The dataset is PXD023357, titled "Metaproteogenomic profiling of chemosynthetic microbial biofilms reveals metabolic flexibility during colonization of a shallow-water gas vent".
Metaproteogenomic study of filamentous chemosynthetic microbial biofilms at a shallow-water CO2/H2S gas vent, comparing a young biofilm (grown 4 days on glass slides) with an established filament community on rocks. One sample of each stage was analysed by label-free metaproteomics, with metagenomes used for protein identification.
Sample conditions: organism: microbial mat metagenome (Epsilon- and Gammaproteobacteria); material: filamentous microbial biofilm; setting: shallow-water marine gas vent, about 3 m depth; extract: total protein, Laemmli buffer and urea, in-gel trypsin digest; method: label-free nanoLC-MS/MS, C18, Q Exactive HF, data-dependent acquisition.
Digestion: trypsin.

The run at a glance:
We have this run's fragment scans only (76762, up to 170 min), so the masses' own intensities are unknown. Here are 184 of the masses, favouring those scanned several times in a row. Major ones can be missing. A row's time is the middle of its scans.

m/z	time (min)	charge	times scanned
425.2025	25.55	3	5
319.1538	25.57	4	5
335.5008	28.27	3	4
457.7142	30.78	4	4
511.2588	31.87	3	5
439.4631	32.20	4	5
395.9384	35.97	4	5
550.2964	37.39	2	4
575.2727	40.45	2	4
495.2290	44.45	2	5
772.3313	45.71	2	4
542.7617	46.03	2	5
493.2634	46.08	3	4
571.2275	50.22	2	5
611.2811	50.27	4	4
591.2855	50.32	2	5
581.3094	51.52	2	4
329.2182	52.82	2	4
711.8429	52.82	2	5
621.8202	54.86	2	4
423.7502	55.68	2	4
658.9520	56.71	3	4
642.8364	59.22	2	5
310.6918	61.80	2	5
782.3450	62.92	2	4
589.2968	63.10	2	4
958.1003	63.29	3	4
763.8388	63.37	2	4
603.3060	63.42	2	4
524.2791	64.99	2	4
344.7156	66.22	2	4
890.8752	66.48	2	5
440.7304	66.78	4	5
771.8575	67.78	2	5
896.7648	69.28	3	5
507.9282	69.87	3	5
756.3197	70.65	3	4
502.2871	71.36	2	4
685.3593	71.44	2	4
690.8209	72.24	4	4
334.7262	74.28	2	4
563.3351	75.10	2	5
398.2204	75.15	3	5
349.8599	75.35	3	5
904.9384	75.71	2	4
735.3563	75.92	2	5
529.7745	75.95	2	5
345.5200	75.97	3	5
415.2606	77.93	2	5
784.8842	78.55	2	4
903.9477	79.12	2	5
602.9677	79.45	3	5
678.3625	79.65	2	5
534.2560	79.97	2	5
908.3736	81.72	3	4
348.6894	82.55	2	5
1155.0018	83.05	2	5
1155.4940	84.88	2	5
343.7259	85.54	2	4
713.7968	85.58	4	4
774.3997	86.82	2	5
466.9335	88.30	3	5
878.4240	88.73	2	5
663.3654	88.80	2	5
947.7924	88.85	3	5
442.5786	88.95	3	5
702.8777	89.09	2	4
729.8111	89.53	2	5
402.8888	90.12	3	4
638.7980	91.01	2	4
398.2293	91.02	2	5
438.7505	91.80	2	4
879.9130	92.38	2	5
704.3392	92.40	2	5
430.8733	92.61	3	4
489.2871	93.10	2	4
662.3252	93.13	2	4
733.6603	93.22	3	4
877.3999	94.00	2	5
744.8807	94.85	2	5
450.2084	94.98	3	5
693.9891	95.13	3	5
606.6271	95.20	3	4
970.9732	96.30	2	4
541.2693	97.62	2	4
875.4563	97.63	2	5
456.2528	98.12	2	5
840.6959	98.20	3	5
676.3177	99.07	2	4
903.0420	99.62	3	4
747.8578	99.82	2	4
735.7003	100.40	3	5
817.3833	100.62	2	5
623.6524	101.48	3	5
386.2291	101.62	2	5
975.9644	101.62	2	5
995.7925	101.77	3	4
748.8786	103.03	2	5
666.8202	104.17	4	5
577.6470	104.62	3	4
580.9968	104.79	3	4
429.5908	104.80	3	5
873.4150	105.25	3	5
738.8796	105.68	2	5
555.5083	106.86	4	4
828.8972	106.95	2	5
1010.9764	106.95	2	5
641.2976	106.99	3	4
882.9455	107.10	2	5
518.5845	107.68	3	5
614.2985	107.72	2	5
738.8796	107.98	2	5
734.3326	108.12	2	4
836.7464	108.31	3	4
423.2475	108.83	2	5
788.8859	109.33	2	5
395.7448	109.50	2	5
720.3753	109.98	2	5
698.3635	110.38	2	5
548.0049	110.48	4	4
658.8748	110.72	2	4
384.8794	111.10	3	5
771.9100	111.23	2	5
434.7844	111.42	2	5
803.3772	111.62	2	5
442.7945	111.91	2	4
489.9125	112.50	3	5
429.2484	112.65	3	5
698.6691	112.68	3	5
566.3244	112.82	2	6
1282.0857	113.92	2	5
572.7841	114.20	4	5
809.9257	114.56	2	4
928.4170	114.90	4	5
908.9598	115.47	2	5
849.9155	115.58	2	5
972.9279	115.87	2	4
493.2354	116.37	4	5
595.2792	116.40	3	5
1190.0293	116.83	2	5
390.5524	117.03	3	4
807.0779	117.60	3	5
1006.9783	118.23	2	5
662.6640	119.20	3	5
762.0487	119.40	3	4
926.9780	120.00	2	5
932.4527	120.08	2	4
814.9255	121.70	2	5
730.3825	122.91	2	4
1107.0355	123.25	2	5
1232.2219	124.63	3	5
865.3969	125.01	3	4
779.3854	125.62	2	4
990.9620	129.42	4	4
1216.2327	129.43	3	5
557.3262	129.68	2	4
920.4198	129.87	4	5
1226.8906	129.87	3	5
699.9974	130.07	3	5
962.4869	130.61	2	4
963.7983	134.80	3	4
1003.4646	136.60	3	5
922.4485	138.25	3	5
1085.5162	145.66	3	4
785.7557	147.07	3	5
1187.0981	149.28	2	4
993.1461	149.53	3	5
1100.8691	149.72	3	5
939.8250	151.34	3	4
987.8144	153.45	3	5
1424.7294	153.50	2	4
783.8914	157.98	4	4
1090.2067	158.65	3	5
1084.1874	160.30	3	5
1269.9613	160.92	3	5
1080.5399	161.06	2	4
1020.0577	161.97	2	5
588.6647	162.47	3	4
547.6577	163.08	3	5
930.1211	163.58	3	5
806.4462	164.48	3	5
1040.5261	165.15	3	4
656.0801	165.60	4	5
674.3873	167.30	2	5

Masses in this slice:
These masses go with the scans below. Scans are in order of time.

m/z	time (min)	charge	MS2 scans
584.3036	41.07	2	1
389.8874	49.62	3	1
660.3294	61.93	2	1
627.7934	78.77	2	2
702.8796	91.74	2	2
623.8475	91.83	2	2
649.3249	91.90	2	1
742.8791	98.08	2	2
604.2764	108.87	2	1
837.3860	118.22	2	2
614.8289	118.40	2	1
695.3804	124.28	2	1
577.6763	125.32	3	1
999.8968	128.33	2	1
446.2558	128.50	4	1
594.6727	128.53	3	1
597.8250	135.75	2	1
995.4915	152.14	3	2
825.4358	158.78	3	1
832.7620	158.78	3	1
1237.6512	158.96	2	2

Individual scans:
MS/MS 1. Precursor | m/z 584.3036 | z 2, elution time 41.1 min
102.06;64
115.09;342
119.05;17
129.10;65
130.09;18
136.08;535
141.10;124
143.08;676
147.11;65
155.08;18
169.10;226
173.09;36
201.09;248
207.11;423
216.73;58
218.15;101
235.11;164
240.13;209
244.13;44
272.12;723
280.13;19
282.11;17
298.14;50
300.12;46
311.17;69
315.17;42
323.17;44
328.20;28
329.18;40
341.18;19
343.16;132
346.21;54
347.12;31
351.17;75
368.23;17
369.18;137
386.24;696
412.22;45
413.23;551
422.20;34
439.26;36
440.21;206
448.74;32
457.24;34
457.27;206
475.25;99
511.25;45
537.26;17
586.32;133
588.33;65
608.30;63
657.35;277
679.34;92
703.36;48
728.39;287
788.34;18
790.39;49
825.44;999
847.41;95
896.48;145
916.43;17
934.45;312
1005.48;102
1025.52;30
Ion assignments:
  218.15 y2 +KA
  386.24 y4 +AP
  457.27 y5 +A
  586.32 y6 +E
  657.35 y7 +A
  329.18 y7^2
  728.39 y8 +A
  825.44 y9 +P
  413.23 y9^2
  896.48 y10 +A
  448.74 y10^2
  201.09 b2 +AE
  272.12 b3 +A
  343.16 b4 +A
  440.21 b5 +P
  511.25 b6 +A
  368.23 y4-H2O
  422.20 b5-H2O
  173.09 a2
  244.13 a3
  315.17 a4
  412.22 a5
  115.09 internal AA-CO
  141.10 internal AP-CO
  143.08 internal AA
  169.10 internal AP
  240.13 internal AAP
  311.17 internal AAPA
  369.18 internal EAAP
  102.06 imm. E
Matches:
1) AEAAPAAEAAPKA - very high

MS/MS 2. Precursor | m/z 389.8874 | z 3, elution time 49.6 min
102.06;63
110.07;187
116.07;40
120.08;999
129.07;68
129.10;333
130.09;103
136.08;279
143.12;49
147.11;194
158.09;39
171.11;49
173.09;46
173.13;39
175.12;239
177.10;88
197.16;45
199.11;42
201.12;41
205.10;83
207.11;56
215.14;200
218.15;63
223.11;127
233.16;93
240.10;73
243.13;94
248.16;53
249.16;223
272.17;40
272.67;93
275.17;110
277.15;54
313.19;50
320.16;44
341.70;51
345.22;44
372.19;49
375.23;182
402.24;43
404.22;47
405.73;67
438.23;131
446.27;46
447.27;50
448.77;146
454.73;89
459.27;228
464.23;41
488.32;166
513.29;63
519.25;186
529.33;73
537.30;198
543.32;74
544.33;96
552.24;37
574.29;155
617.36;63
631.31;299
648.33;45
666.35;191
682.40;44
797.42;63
Ion assignments:
  175.12 y1 +R
  375.23 y3 +SI
  488.32 y4 +I
  313.19 y5^2 +H
  682.40 y6 +G
  341.70 y6^2
  797.42 y7 +N(deam)
  158.09 y1-NH3
  454.73 y8-H2O^2
  102.06 imm. E
  110.07 imm. H
Matches:
1) KIEN(deam)GHISIR - very high

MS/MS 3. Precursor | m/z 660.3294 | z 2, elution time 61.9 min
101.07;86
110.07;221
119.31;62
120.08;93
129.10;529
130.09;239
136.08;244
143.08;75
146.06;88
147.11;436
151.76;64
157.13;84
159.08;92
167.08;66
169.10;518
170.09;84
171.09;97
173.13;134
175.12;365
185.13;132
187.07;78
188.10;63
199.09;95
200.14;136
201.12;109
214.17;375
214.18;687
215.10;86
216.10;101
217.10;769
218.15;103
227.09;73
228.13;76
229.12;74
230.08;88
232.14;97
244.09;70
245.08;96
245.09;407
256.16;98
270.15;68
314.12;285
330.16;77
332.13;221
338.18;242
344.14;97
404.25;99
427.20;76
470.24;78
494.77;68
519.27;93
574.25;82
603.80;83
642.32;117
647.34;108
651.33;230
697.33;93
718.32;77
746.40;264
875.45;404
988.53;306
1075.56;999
Ion assignments: nothing assigned
Matches: not identified

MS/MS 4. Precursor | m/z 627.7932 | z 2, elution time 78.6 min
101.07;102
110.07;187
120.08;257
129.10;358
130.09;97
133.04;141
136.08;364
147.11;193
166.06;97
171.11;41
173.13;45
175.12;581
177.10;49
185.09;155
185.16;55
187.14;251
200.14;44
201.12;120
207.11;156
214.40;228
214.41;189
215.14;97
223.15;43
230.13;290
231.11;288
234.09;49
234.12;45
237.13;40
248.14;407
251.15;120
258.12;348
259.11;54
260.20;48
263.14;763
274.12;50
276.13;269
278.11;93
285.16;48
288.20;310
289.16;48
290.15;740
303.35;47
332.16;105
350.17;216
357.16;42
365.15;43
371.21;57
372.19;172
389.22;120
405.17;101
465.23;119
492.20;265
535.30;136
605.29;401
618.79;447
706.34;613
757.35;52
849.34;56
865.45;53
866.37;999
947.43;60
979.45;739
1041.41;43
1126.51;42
Ion assignments:
  175.12 y1 +R
  290.15 y2 +D
  405.17 y3 +D
  492.20 y4 +S
  605.29 y5 +I
  706.34 y6 +T
  866.37 y7 +C(cam)
  979.45 y8 +I
  1126.51 y9 +F
  276.13 b2 +QF
  389.22 b3 +I
  849.34 y7-NH3
  258.12 b2-H2O
  259.11 b2-NH3
  371.21 b3-H2O
  372.19 b3-NH3
  947.43 b8-H2O
  101.07 a1
  248.14 a2
  618.79 precursor-H2O^2
  173.13 internal IS-CO
  187.14 internal TI-CO
  201.12 internal IS
  215.14 internal TI
  274.12 internal IC(cam)
  120.08 imm. F
  133.04 imm. C(cam)
Matches:
1) QFIC(cam)TISDDR - very high

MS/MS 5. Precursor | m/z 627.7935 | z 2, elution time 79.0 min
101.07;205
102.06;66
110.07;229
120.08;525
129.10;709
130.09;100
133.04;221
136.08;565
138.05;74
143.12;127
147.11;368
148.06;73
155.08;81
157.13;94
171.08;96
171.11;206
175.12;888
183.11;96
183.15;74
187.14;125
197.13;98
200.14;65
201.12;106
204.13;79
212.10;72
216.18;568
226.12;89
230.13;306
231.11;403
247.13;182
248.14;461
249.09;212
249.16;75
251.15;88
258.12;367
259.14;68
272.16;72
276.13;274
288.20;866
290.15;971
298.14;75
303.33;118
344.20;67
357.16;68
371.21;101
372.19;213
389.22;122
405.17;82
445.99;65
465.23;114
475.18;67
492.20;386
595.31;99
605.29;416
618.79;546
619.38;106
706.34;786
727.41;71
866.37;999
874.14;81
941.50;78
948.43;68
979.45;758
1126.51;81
Same precursor as scan 4 and at about the same time. The peaks in common include that scan's y2, y3, y4, y5, y6, y7, y8 and y9.
Ion assignments:
  175.12 y1 +R
  290.15 y2 +D
  405.17 y3 +D
  492.20 y4 +S
  605.29 y5 +I
  706.34 y6 +T
  866.37 y7 +C(cam)
  979.45 y8 +I
  1126.51 y9 +F
  276.13 b2 +QF
  389.22 b3 +I
  475.18 y4-NH3
  258.12 b2-H2O
  371.21 b3-H2O
  372.19 b3-NH3
  101.07 a1
  248.14 a2
  618.79 precursor-H2O^2
  183.11 internal IS-H2O
  201.12 internal IS
  120.08 imm. F
  133.04 imm. C(cam)
Matches:
1) QFIC(cam)TISDDR - very high

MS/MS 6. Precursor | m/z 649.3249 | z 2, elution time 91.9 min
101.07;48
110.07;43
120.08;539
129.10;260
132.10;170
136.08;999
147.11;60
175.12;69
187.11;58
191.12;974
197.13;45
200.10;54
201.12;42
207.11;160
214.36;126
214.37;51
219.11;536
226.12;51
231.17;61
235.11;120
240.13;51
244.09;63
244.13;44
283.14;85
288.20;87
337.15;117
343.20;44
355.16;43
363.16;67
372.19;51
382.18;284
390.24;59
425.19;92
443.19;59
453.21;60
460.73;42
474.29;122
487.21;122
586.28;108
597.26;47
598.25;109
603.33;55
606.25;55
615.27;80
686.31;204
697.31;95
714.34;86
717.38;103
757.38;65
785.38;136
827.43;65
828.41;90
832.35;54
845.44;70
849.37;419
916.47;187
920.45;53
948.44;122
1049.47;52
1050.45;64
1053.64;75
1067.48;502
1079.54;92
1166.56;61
Ion assignments:
  231.17 y2 +LV
  474.29 y4 +KN(deam)
  603.33 y5 +E
  717.38 y6 +N
  845.44 y7 +Q
  916.47 y8 +A
  1079.54 y9 +Y
  219.11 b2 +AF
  382.18 b3 +Y
  453.21 b4 +A
  1067.48 b9
  827.43 y7-H2O
  828.41 y7-NH3
  1049.47 b9-H2O
  1050.45 b9-NH3
  191.12 a2
  200.10 internal AQ
  207.11 internal YA-CO
  235.11 internal YA
  244.09 internal NE
  244.13 internal KN(deam)
  363.16 internal YAQ
  372.19 internal NEK
  443.19 internal AQNE
  487.21 internal NEKN(deam)
  101.07 imm. Q
  120.08 imm. F
  136.08 imm. Y
Matches:
1) AFYAQNEKN(deam)LV - very high

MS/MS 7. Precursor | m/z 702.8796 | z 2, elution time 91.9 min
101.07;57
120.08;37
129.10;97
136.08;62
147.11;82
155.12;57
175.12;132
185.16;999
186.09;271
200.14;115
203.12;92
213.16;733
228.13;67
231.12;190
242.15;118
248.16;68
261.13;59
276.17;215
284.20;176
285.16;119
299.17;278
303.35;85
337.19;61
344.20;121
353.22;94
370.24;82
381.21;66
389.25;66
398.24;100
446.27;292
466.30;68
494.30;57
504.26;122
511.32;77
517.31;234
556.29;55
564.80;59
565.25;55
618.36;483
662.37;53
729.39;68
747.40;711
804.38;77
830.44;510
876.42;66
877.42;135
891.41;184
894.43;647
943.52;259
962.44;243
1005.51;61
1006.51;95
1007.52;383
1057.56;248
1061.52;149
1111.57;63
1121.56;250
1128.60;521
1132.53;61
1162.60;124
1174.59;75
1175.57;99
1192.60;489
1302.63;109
Ion assignments:
  175.12 y1 +R
  276.17 y2 +T
  389.25 y3 +I
  446.27 y4 +G
  517.31 y5 +A
  618.36 y6 +T
  747.40 y7 +E
  894.43 y8 +M(ox)
  1007.52 y9 +L
  504.26 y9^2
  1121.56 y10 +N
  1192.60 y11 +A
  213.16 b2 +LV
  284.20 b3 +A
  398.24 b4 +N
  511.32 b5 +L
  729.39 y7-H2O
  830.44 y8-CH4SO
  876.42 y8-H2O
  943.52 y9-CH4SO
  1057.56 y10-CH4SO
  1128.60 y11-CH4SO
  1174.59 y11-H2O
  1175.57 y11-NH3
  381.21 b4-NH3
  494.30 b5-NH3
  1111.57 b11-H2O
  185.16 a2
  370.24 a4
  186.09 internal AN
  200.14 internal NL-CO
  228.13 internal NL
  242.15 internal AGI
  261.13 internal LM(ox)
  285.16 internal VAN
  299.17 internal ANL
Matches:
1) LVANLM(ox)ETAGITR - very high

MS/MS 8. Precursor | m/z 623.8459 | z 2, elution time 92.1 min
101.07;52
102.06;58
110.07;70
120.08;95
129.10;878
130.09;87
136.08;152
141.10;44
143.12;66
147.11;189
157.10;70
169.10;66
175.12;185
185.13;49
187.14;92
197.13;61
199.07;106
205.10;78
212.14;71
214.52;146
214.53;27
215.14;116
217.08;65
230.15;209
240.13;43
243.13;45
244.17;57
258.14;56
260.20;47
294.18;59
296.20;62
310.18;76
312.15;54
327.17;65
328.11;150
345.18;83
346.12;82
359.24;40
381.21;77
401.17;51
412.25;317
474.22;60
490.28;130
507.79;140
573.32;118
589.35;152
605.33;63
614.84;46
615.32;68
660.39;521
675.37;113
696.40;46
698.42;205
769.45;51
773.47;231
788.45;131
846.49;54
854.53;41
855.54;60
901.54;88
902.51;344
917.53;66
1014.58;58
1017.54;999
Ion assignments:
  175.12 y1 +R
  359.24 y3 +AL
  490.28 y4 +M
  589.35 y5 +V
  660.39 y6 +A
  773.47 y7 +I
  902.51 y8 +E
  1017.54 y9 +D
  573.32 y10^2 +K
  230.15 b2 +TK
  345.18 b3 +D
  474.22 b4 +E
  212.14 b2-H2O
  327.17 b3-H2O
  614.84 precursor-H2O^2
  615.32 precursor-NH3^2
  185.13 internal IA
  215.14 internal EI-CO
  243.13 internal EI
  102.06 imm. E
Matches:
1) TKDEIAVMALR - very high

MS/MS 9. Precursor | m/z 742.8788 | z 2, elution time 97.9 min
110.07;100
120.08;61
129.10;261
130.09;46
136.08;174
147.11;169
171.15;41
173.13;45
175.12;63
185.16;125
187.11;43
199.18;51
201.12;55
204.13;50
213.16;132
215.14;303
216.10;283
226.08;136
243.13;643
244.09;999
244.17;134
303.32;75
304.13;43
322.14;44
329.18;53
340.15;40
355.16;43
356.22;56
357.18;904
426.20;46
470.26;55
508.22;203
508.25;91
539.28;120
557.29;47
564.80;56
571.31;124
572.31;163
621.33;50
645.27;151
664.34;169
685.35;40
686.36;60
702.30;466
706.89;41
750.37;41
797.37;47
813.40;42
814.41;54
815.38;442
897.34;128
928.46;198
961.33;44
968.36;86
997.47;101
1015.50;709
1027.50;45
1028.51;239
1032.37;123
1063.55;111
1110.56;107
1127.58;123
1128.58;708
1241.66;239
Ion assignments:
  147.11 y1 +K
  204.13 y2 +G
  508.22 y5 +SGC(cam)
  645.27 y6 +H
  702.30 y7 +G
  815.38 y8 +I
  928.46 y9 +I
  1015.50 y10 +S
  508.25 y10^2
  1128.58 y11 +I
  564.80 y11^2
  1241.66 y12 +I
  621.33 y12^2
  244.09 b2 +NE
  357.18 b3 +I
  470.26 b4 +I
  557.29 b5 +S
  129.10 y1-H2O
  130.09 y1-NH3
  187.11 y2-NH3
  797.37 y8-H2O
  1110.56 y11-H2O
  226.08 b2-H2O
  340.15 b3-NH3
  539.28 b5-H2O
  216.10 a2
  329.18 a3
  173.13 internal IS-CO
  201.12 internal IS
  215.14 internal EI-CO
  243.13 internal EI
  356.22 internal EII
  110.07 imm. H
Matches:
1) NEIISIIGHSGC(cam)GK - very high

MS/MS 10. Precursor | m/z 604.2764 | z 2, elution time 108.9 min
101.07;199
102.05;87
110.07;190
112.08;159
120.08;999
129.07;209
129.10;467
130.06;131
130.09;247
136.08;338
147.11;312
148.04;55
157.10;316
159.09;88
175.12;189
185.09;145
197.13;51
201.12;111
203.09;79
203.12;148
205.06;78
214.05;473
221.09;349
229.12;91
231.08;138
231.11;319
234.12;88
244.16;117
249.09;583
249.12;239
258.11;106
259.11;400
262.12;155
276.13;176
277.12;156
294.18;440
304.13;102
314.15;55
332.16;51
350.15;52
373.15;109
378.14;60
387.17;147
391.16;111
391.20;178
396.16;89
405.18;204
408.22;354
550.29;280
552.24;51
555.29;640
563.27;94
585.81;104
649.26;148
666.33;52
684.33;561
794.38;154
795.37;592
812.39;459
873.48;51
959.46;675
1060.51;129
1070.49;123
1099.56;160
Ion assignments:
  147.11 y1 +K
  294.18 y2 +F
  408.22 y3 +N
  555.29 y4 +F
  684.33 y5 +E
  812.39 y6 +Q
  959.46 y7 +F
  1060.51 y8 +T
  249.09 b2 +M(ox)T
  396.16 b3 +F
  129.10 y1-H2O
  130.09 y1-NH3
  391.20 y3-NH3
  666.33 y5-H2O
  794.38 y6-H2O
  795.37 y6-NH3
  185.09 b2-CH4SO
  231.08 b2-H2O
  332.16 b3-CH4SO
  378.14 b3-H2O
  221.09 a2
  231.11 internal TF-H2O
  234.12 internal FN-CO
  249.12 internal TF
  258.11 internal QE
  259.11 internal EF-H2O
  262.12 internal FN
  276.13 internal FQ
  277.12 internal EF
  373.15 internal EFN-H2O
  387.17 internal FQE-H2O
  391.16 internal EFN
  405.18 internal FQE
  552.24 internal FQEF
  101.07 imm. Q
  102.05 imm. E
  120.08 imm. F
Matches:
1) M(ox)TFQEFNFK - very high

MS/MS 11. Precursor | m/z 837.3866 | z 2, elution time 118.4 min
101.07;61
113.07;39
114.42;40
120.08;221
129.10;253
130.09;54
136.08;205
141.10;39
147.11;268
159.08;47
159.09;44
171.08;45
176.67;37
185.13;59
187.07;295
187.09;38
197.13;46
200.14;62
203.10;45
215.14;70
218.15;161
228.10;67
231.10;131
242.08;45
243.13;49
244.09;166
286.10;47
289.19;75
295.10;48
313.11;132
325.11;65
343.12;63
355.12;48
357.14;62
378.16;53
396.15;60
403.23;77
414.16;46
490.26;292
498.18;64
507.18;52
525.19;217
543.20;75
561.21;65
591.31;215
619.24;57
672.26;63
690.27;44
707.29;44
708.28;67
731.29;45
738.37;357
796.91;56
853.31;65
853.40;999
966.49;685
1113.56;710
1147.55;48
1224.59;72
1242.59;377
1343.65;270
Ion assignments: nothing assigned
Matches: no confident match

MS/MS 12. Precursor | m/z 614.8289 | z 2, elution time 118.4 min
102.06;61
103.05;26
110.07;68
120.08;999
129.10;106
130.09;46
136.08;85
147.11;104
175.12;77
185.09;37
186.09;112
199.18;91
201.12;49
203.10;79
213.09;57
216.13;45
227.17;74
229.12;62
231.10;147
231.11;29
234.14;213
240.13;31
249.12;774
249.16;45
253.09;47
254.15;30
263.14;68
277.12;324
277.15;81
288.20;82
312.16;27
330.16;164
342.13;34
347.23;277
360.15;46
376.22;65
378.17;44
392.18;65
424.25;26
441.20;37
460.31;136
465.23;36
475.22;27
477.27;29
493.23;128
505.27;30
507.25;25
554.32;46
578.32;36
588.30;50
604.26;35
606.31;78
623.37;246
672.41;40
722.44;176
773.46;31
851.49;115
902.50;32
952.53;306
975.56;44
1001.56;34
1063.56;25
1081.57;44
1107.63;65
Ion assignments: nothing assigned
Matches: unassigned

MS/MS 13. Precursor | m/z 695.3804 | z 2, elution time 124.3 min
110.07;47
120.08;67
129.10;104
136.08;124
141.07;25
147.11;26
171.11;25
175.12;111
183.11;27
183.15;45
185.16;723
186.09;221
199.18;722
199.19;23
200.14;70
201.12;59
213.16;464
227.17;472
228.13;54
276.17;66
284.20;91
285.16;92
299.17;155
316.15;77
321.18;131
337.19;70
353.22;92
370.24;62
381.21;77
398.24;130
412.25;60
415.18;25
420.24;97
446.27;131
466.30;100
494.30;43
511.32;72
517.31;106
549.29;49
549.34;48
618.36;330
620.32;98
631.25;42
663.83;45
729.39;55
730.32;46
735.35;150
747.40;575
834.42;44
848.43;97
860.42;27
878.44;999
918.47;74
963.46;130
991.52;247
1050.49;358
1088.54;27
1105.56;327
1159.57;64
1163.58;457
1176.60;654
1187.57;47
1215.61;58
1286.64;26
Ion assignments:
  175.12 y1 +R
  276.17 y2 +T
  446.27 y4 +GI
  517.31 y5 +A
  618.36 y6 +T
  747.40 y7 +E
  878.44 y8 +M
  991.52 y9 +L
  1105.56 y10 +N
  1176.60 y11 +A
  213.16 b2 +LV
  284.20 b3 +A
  398.24 b4 +N
  511.32 b5 +L
  729.39 y7-H2O
  860.42 y8-H2O
  1088.54 y10-NH3
  1159.57 y11-NH3
  381.21 b4-NH3
  494.30 b5-NH3
  185.16 a2
  370.24 a4
  171.11 internal VA
  186.09 internal AN
  200.14 internal NL-CO
  228.13 internal NL
  285.16 internal VAN
  299.17 internal ANL
Matches:
1) LVANLMETAGITR with an M+1 precursor - very high

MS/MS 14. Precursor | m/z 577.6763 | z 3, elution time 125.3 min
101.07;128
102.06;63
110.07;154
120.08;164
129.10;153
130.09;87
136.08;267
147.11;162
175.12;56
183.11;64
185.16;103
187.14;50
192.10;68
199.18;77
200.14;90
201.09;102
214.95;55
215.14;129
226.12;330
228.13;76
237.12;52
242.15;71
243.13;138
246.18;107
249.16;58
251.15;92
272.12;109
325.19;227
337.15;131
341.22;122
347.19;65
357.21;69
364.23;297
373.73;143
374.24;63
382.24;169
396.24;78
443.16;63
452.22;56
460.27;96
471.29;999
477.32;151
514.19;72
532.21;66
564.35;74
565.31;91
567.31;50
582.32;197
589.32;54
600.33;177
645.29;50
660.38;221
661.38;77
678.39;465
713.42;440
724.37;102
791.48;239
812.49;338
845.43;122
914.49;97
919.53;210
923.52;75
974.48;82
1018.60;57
Ion assignments:
  147.11 y1 +K
  246.18 y2 +V
  374.24 y3 +Q
  471.29 y4 +P
  600.33 y5 +E
  713.42 y6 +I
  357.21 y6^2
  812.49 y7 +V
  364.23 b3 +IIH
  477.32 b4 +I
  564.35 b5 +S
  678.39 b6 +N
  791.48 b7 +L
  396.24 b7^2
  919.53 b8 +Q
  460.27 b8^2
  1018.60 b9 +V
  129.10 y1-H2O
  130.09 y1-NH3
  582.32 y5-H2O
  923.52 y8-NH3
  660.38 b6-H2O
  199.18 a2
  200.14 internal NL-CO
  215.14 internal IE-CO
  226.12 internal PQ
  228.13 internal NL
  242.15 internal LQ
  243.13 internal IE
  251.15 internal IH
  325.19 internal PQV
  341.22 internal LQV
  452.22 internal HISN
  101.07 imm. Q
  102.06 imm. E
  110.07 imm. H
Matches:
1) IIHISNLQVIEPQVK - very high

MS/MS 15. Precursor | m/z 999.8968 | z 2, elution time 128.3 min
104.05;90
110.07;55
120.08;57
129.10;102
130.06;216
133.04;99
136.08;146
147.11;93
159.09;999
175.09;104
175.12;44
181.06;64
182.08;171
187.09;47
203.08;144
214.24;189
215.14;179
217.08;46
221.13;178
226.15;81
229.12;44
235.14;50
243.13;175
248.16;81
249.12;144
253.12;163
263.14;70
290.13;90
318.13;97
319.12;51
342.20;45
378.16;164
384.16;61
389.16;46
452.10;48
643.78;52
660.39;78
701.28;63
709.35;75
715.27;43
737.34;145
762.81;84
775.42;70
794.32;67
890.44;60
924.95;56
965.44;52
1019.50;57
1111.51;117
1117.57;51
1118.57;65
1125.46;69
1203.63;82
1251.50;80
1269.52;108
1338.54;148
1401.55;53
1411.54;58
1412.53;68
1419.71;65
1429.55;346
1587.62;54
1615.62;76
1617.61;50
Ion assignments:
  182.08 y1 +Y
  253.12 y2 +A
  384.16 y3 +M
  243.13 b2 +EL
  342.20 b3 +V
  737.34 b6 +EEH
  965.44 b8 +PM
  1125.46 b9 +C(cam)
  1269.52 b11 +SG
  1429.55 b12 +C(cam)
  715.27 b12^2
  1615.62 b13 +W
  1411.54 b12-H2O
  215.14 a2
  709.35 a6
  1401.55 a12
  1587.62 a13
  175.09 internal MA-CO
  203.08 internal MA
  229.12 internal VE
  290.13 internal WM-CO
  318.13 internal WM
  389.16 internal WMA
  104.05 imm. M
  110.07 imm. H
  133.04 imm. C(cam)
  136.08 imm. Y
  159.09 imm. W
  1412.53 b12-H2O 13C
Matches:
1) ELVEEHPMC(cam)SGC(cam)WMAY - very high

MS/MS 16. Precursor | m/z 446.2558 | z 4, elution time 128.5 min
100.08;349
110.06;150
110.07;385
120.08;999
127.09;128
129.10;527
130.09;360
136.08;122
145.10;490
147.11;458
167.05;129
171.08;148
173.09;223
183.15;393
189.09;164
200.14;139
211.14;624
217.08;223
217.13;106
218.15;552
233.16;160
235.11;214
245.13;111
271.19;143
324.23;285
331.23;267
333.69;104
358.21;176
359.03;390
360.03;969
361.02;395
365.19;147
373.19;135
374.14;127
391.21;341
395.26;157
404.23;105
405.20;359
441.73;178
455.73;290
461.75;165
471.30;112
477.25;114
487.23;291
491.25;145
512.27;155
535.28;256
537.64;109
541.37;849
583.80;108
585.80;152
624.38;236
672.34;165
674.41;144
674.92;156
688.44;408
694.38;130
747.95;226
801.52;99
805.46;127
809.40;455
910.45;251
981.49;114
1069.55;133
Ion assignments:
  147.11 y1 +K
  218.15 y2 +A
  331.23 y3 +I
  541.37 y5 +PL
  271.19 y5^2
  688.44 y6 +F
  801.52 y7 +I
  674.41 y12^2
  747.95 y13^2 +F
  805.46 y14^2 +D
  173.09 b2 +AT
  981.49 b9
  491.25 b9^2
  129.10 y1-H2O
  130.09 y1-NH3
  200.14 y2-H2O
  672.34 b6-H2O
  145.10 a2
  324.23 internal PLI
  358.21 internal IFP
  395.26 internal PLIA
  471.30 internal IFPL
  110.07 imm. H
  120.08 imm. F
  674.92 y12^2 13C
Matches:
1) ATDFVRPGHIFPLIAK - very high

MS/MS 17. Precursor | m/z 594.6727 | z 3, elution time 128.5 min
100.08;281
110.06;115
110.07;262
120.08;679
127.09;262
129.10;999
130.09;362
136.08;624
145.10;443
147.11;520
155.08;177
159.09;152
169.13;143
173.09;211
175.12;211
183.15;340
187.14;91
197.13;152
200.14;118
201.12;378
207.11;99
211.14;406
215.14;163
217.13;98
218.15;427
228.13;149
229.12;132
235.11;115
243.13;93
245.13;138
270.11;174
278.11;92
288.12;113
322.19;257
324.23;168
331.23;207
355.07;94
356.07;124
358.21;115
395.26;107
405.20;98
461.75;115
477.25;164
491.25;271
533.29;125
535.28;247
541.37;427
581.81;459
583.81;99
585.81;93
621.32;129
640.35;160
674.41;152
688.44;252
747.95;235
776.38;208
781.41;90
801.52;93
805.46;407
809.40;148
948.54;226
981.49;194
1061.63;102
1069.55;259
The same neutral mass as scan 16, at another charge and at about the same time. Shared peaks include scan 16's y2, y3, y5, y6, y7, y12^2, y13^2 and y14^2.
Ion assignments:
  147.11 y1 +K
  218.15 y2 +A
  331.23 y3 +I
  541.37 y5 +PL
  688.44 y6 +F
  801.52 y7 +I
  674.41 y12^2
  747.95 y13^2 +F
  805.46 y14^2 +D
  173.09 b2 +AT
  288.12 b3 +D
  981.49 b9
  491.25 b9^2
  621.32 b11^2 +IF
  129.10 y1-H2O
  130.09 y1-NH3
  200.14 y2-H2O
  201.12 y2-NH3
  155.08 b2-H2O
  270.11 b3-H2O
  145.10 a2
  183.15 internal PL-CO
  211.14 internal PL
  217.13 internal FP-CO
  245.13 internal FP
  324.23 internal PLI
  358.21 internal IFP
  395.26 internal PLIA
  110.07 imm. H
  120.08 imm. F
Matches:
1) ATDFVRPGHIFPLIAK - very high

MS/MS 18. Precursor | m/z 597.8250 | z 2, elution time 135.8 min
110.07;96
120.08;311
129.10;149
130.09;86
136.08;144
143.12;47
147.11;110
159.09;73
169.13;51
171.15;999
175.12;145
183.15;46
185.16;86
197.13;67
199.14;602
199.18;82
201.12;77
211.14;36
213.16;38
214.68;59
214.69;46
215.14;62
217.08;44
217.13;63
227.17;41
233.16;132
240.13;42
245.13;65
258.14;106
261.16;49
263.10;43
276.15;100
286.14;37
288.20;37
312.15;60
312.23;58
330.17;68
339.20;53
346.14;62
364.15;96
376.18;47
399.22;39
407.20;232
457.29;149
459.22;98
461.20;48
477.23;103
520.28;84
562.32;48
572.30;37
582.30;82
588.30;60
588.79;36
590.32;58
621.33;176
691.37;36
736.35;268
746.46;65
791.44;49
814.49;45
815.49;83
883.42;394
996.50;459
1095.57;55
Ion assignments:
  147.11 y1 +K
  276.15 y2 +E
  407.20 y3 +M
  520.28 y4 +L
  621.33 y5 +T
  736.35 y6 +D
  883.42 y7 +F
  996.50 y8 +L
  1095.57 y9 +V
  199.14 b2 +VV
  312.23 b3 +L
  129.10 y1-H2O
  130.09 y1-NH3
  258.14 y2-H2O
  171.15 a2
  185.16 internal VL-CO
  197.13 internal TL-H2O
  213.16 internal VL
  215.14 internal TL
  217.08 internal DT
  233.16 internal LF-CO
  261.16 internal LF
  263.10 internal FD
  312.15 internal DTL-H2O
  330.17 internal DTL
  346.14 internal FDT-H2O
  364.15 internal FDT
  376.18 internal LFD
  461.20 internal DTLM
  477.23 internal LFDT
  120.08 imm. F
Matches:
1) VVLFDTLMEK - very high

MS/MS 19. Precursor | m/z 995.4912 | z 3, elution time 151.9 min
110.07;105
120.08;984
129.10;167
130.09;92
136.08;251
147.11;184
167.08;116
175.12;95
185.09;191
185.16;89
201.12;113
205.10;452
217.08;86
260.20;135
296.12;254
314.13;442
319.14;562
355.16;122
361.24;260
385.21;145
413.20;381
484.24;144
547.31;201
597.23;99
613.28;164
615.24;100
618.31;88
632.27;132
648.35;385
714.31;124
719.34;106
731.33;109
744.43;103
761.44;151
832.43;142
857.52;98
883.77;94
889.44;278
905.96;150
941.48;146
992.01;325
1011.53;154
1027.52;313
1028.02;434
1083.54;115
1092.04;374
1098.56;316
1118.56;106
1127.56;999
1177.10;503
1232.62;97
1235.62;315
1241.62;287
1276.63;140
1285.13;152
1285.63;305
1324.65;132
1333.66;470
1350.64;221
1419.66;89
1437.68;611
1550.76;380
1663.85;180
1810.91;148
Ion assignments:
  147.11 y1 +K
  260.20 y2 +L
  361.24 y3 +T
  547.31 y5 +GE
  648.35 y6 +T
  761.44 y7 +I
  1011.53 y9 +SY
  1098.56 y10 +S
  1235.62 y11 +H
  618.31 y11^2
  1350.64 y12 +D
  1437.68 y13 +S
  719.34 y13^2
  1550.76 y14 +L
  1663.85 y15 +L
  832.43 y15^2
  1810.91 y16 +F
  905.96 y16^2
  941.48 y17^2 +A
  992.01 y18^2 +T
  1027.52 y19^2 +A
  1092.04 y20^2 +E
  1127.56 y21^2 +A
  1177.10 y22^2 +V
  1241.62 y23^2 +E
  1285.13 y24^2 +S
  1333.66 y25^2 +P
  889.44 y25^3
  205.10 b2 +FG
  319.14 b3 +N
  632.27 b6 +PSE
  731.33 b7 +V
  1419.66 b27^2
  129.10 y1-H2O
  130.09 y1-NH3
  1083.54 y20-NH3^2
  1118.56 y21-H2O^2
  1232.62 y23-H2O^2
  1276.63 y24-NH3^2
  1324.65 y25-H2O^2
  615.24 b6-NH3
  714.31 b7-NH3
  167.08 internal PS-H2O
  185.09 internal PS
  201.12 internal LS
  217.08 internal SE
  296.12 internal PSE-H2O
  314.13 internal PSE
  413.20 internal PSEV
  484.24 internal PSEVA
  613.28 internal PSEVAE
  110.07 imm. H
  120.08 imm. F
  136.08 imm. Y
  1028.02 y19^2 13C
  1285.63 y24^2 13C
Matches:
1) FGNPSEVAEATAFLLSDHSSYITGETLK - very high

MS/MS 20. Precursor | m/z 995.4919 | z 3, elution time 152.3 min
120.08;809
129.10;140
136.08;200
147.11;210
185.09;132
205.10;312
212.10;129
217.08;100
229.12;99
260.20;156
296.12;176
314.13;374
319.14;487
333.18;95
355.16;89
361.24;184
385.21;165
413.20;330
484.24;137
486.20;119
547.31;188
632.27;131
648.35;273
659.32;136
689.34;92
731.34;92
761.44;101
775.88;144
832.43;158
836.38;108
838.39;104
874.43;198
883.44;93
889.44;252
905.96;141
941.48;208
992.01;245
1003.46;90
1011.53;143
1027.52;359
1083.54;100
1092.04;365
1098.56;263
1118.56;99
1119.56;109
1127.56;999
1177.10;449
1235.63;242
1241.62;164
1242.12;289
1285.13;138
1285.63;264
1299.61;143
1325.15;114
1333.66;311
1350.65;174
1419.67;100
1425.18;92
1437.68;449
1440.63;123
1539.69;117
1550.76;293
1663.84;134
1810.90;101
Same precursor as scan 19 and at about the same time. The peaks in common include scan 19's y19^2, y20^2, y21^2, y22^2, y23^2, y24^2, y25^2 and y25^3.
Ion assignments:
  147.11 y1 +K
  260.20 y2 +L
  361.24 y3 +T
  547.31 y5 +GE
  648.35 y6 +T
  761.44 y7 +I
  1011.53 y9 +SY
  1098.56 y10 +S
  1235.63 y11 +H
  1350.65 y12 +D
  1437.68 y13 +S
  1550.76 y14 +L
  775.88 y14^2
  1663.84 y15 +L
  832.43 y15^2
  1810.90 y16 +F
  905.96 y16^2
  941.48 y17^2 +A
  992.01 y18^2 +T
  1027.52 y19^2 +A
  1092.04 y20^2 +E
  1127.56 y21^2 +A
  1177.10 y22^2 +V
  1241.62 y23^2 +E
  1285.13 y24^2 +S
  1333.66 y25^2 +P
  889.44 y25^3
  205.10 b2 +FG
  319.14 b3 +N
  632.27 b6 +PSE
  731.34 b7 +V
  1419.67 b27^2
  129.10 y1-H2O
  1083.54 y20-NH3^2
  1118.56 y21-H2O^2
  1325.15 y25-NH3^2
  486.20 b5-NH3
  185.09 internal PS
  212.10 internal NP
  217.08 internal SE
  229.12 internal EV
  296.12 internal PSE-H2O
  314.13 internal PSE
  413.20 internal PSEV
  484.24 internal PSEVA
  120.08 imm. F
  136.08 imm. Y
  1242.12 y23^2 13C
  1285.63 y24^2 13C
Matches:
1) FGNPSEVAEATAFLLSDHSSYITGETLK - very high

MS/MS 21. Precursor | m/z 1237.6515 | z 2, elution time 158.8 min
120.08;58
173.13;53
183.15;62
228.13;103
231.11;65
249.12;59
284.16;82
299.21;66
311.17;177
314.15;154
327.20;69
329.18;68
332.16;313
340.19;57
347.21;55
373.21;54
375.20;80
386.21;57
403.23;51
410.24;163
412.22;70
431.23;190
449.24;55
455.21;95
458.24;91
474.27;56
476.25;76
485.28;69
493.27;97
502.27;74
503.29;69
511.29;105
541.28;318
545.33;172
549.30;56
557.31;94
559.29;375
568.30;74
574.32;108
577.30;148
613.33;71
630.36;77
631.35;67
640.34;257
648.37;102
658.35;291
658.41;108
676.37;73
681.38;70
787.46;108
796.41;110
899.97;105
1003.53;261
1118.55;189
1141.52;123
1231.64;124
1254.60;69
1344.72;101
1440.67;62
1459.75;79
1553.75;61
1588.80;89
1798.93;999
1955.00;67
Ion assignments:
  545.33 y5
  658.41 y6 +I
  787.46 y7 +E
  1003.53 y9 +SE
  1118.55 y10 +D
  1231.64 y11 +L
  1344.72 y12 +L
  1459.75 y13 +D
  1588.80 y14 +E
  1798.93 y16 +PI
  899.97 y16^2
  249.12 b2 +FT
  449.24 b4 +TV
  577.30 b6 +AG
  676.37 b7 +V
  231.11 b2-H2O
  332.16 b3-H2O
  431.23 b4-H2O
  502.27 b5-H2O
  559.29 b6-H2O
  658.35 b7-H2O
  549.30 a6
  648.37 a7
  228.13 internal VAG
  327.20 internal VAGV
  329.18 internal TVAG
  340.19 internal PIE
  373.21 internal TTVA
  455.21 internal PIED
  568.30 internal PIEDL
  681.38 internal PIEDLL
  120.08 imm. F
Matches:
1) FTTVAGVPIEDLLDSEEIGEIVK - very high

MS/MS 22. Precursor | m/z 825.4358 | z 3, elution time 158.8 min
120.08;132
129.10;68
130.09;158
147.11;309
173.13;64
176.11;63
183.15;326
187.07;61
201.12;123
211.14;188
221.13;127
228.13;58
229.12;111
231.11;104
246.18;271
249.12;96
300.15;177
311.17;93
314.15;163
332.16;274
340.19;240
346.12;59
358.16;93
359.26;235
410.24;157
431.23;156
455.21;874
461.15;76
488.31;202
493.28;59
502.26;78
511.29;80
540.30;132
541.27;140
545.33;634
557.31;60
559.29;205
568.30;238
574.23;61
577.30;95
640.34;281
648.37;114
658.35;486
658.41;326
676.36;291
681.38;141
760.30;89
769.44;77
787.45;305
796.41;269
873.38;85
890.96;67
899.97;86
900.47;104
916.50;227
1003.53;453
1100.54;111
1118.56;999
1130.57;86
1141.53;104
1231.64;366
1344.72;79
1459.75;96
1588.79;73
Same neutral mass as scan 21, in a different charge state and at about the same time. The peaks in common include scan 21's y7, y9, y10, y11, y12, y13, y14 and y16^2.
Ion assignments:
  147.11 y1 +K
  246.18 y2 +V
  359.26 y3 +I
  488.31 y4 +E
  545.33 y5 +G
  658.41 y6 +I
  787.45 y7 +E
  916.50 y8 +E
  1003.53 y9 +S
  502.26 y9^2
  1118.56 y10 +D
  1231.64 y11 +L
  1344.72 y12 +L
  1459.75 y13 +D
  1588.79 y14 +E
  899.97 y16^2 +PI
  249.12 b2 +FT
  577.30 b6
  676.36 b7 +V
  1130.57 b11
  129.10 y1-H2O
  130.09 y1-NH3
  769.44 y7-H2O
  1100.54 y10-H2O
  890.96 y16-H2O^2
  231.11 b2-H2O
  332.16 b3-H2O
  431.23 b4-H2O
  559.29 b6-H2O
  658.35 b7-H2O
  221.13 a2
  648.37 a7
  173.13 internal TV-CO
  183.15 internal PI-CO
  187.07 internal GE
  201.12 internal TV
  211.14 internal PI
  228.13 internal VAG
  229.12 internal DL
  300.15 internal EIG
  340.19 internal PIE
  346.12 internal SEE
  358.16 internal IED
  455.21 internal PIED
  461.15 internal DSEE
  568.30 internal PIEDL
  681.38 internal PIEDLL
  120.08 imm. F
  900.47 y16^2 13C
Matches:
1) FTTVAGVPIEDLLDSEEIGEIVK - very high

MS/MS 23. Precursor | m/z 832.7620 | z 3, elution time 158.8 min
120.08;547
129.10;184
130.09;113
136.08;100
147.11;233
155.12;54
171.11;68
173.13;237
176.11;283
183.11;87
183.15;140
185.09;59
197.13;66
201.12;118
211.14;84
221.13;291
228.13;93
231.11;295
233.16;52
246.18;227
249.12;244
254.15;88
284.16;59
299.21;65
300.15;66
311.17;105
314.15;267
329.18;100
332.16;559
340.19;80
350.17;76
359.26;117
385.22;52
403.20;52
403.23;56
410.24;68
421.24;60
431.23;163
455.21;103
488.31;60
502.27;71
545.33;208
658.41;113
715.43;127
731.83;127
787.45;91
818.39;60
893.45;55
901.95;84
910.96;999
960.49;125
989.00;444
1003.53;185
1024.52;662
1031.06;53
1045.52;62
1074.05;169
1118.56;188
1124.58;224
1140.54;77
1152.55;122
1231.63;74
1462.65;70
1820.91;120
Against scan 21, the neutral mass is about 21.98 Da heavier. Shared peaks include scan 21's b2, y5, y6, y7, y9, y10 and y11. Moved by the same mass, divided by the ion's charge: scan 21's y16 to 1820.91, y16^2 to 910.96.
Ion assignments:
  147.11 y1 +K
  246.18 y2 +V
  359.26 y3 +I
  488.31 y4 +E
  545.33 y5 +G
  658.41 y6 +I
  787.45 y7 +E
  1003.53 y9 +SE
  502.27 y9^2
  1118.56 y10 +D
  1231.63 y11 +L
  1820.91 y16
  910.96 y16^2
  960.49 y17^2 +V
  989.00 y18^2 +G
  1024.52 y19^2 +A
  1074.05 y20^2 +V
  1124.58 y21^2 +T
  249.12 b2 +FT
  350.17 b3 +T
  1152.55 b11
  129.10 y1-H2O
  130.09 y1-NH3
  385.22 y7-H2O^2
  901.95 y16-H2O^2
  231.11 b2-H2O
  332.16 b3-H2O
  431.23 b4-H2O
  221.13 a2
  171.11 internal VA
  173.13 internal TV-CO
  183.11 internal TV-H2O
  183.15 internal PI-CO
  197.13 internal VP
  201.12 internal TV
  211.14 internal PI
  228.13 internal VAG
  254.15 internal GVP
  300.15 internal EIG
  329.18 internal TVAG
  340.19 internal PIE
  120.08 imm. F
Matches:
1) FTTVAGVPIEDLLDSEEIGEIVK and a sodium ion in place of a proton (+21.982 Da), position not fixed by the fragments - high

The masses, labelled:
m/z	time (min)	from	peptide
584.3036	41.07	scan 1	AEAAPAAEAAPKA
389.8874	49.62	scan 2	KIEN(deam)GHISIR
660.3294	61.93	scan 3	not assigned
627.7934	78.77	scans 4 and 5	QFIC(cam)TISDDR
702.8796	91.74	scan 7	LVANLM(ox)ETAGITR
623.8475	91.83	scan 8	TKDEIAVMALR
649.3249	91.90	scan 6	AFYAQNEKN(deam)LV
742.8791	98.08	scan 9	NEIISIIGHSGC(cam)GK
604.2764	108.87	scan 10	M(ox)TFQEFNFK
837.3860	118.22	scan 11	not assigned
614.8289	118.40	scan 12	not assigned
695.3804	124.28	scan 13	LVANLMETAGITR with an M+1 precursor
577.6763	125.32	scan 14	IIHISNLQVIEPQVK
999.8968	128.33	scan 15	ELVEEHPMC(cam)SGC(cam)WMAY
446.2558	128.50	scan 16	ATDFVRPGHIFPLIAK
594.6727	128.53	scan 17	ATDFVRPGHIFPLIAK
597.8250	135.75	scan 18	VVLFDTLMEK
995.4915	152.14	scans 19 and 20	FGNPSEVAEATAFLLSDHSSYITGETLK
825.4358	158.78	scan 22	FTTVAGVPIEDLLDSEEIGEIVK
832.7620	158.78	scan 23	FTTVAGVPIEDLLDSEEIGEIVK plus a sodium ion in place of a proton (+21.982 Da), site not determined
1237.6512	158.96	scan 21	FTTVAGVPIEDLLDSEEIGEIVK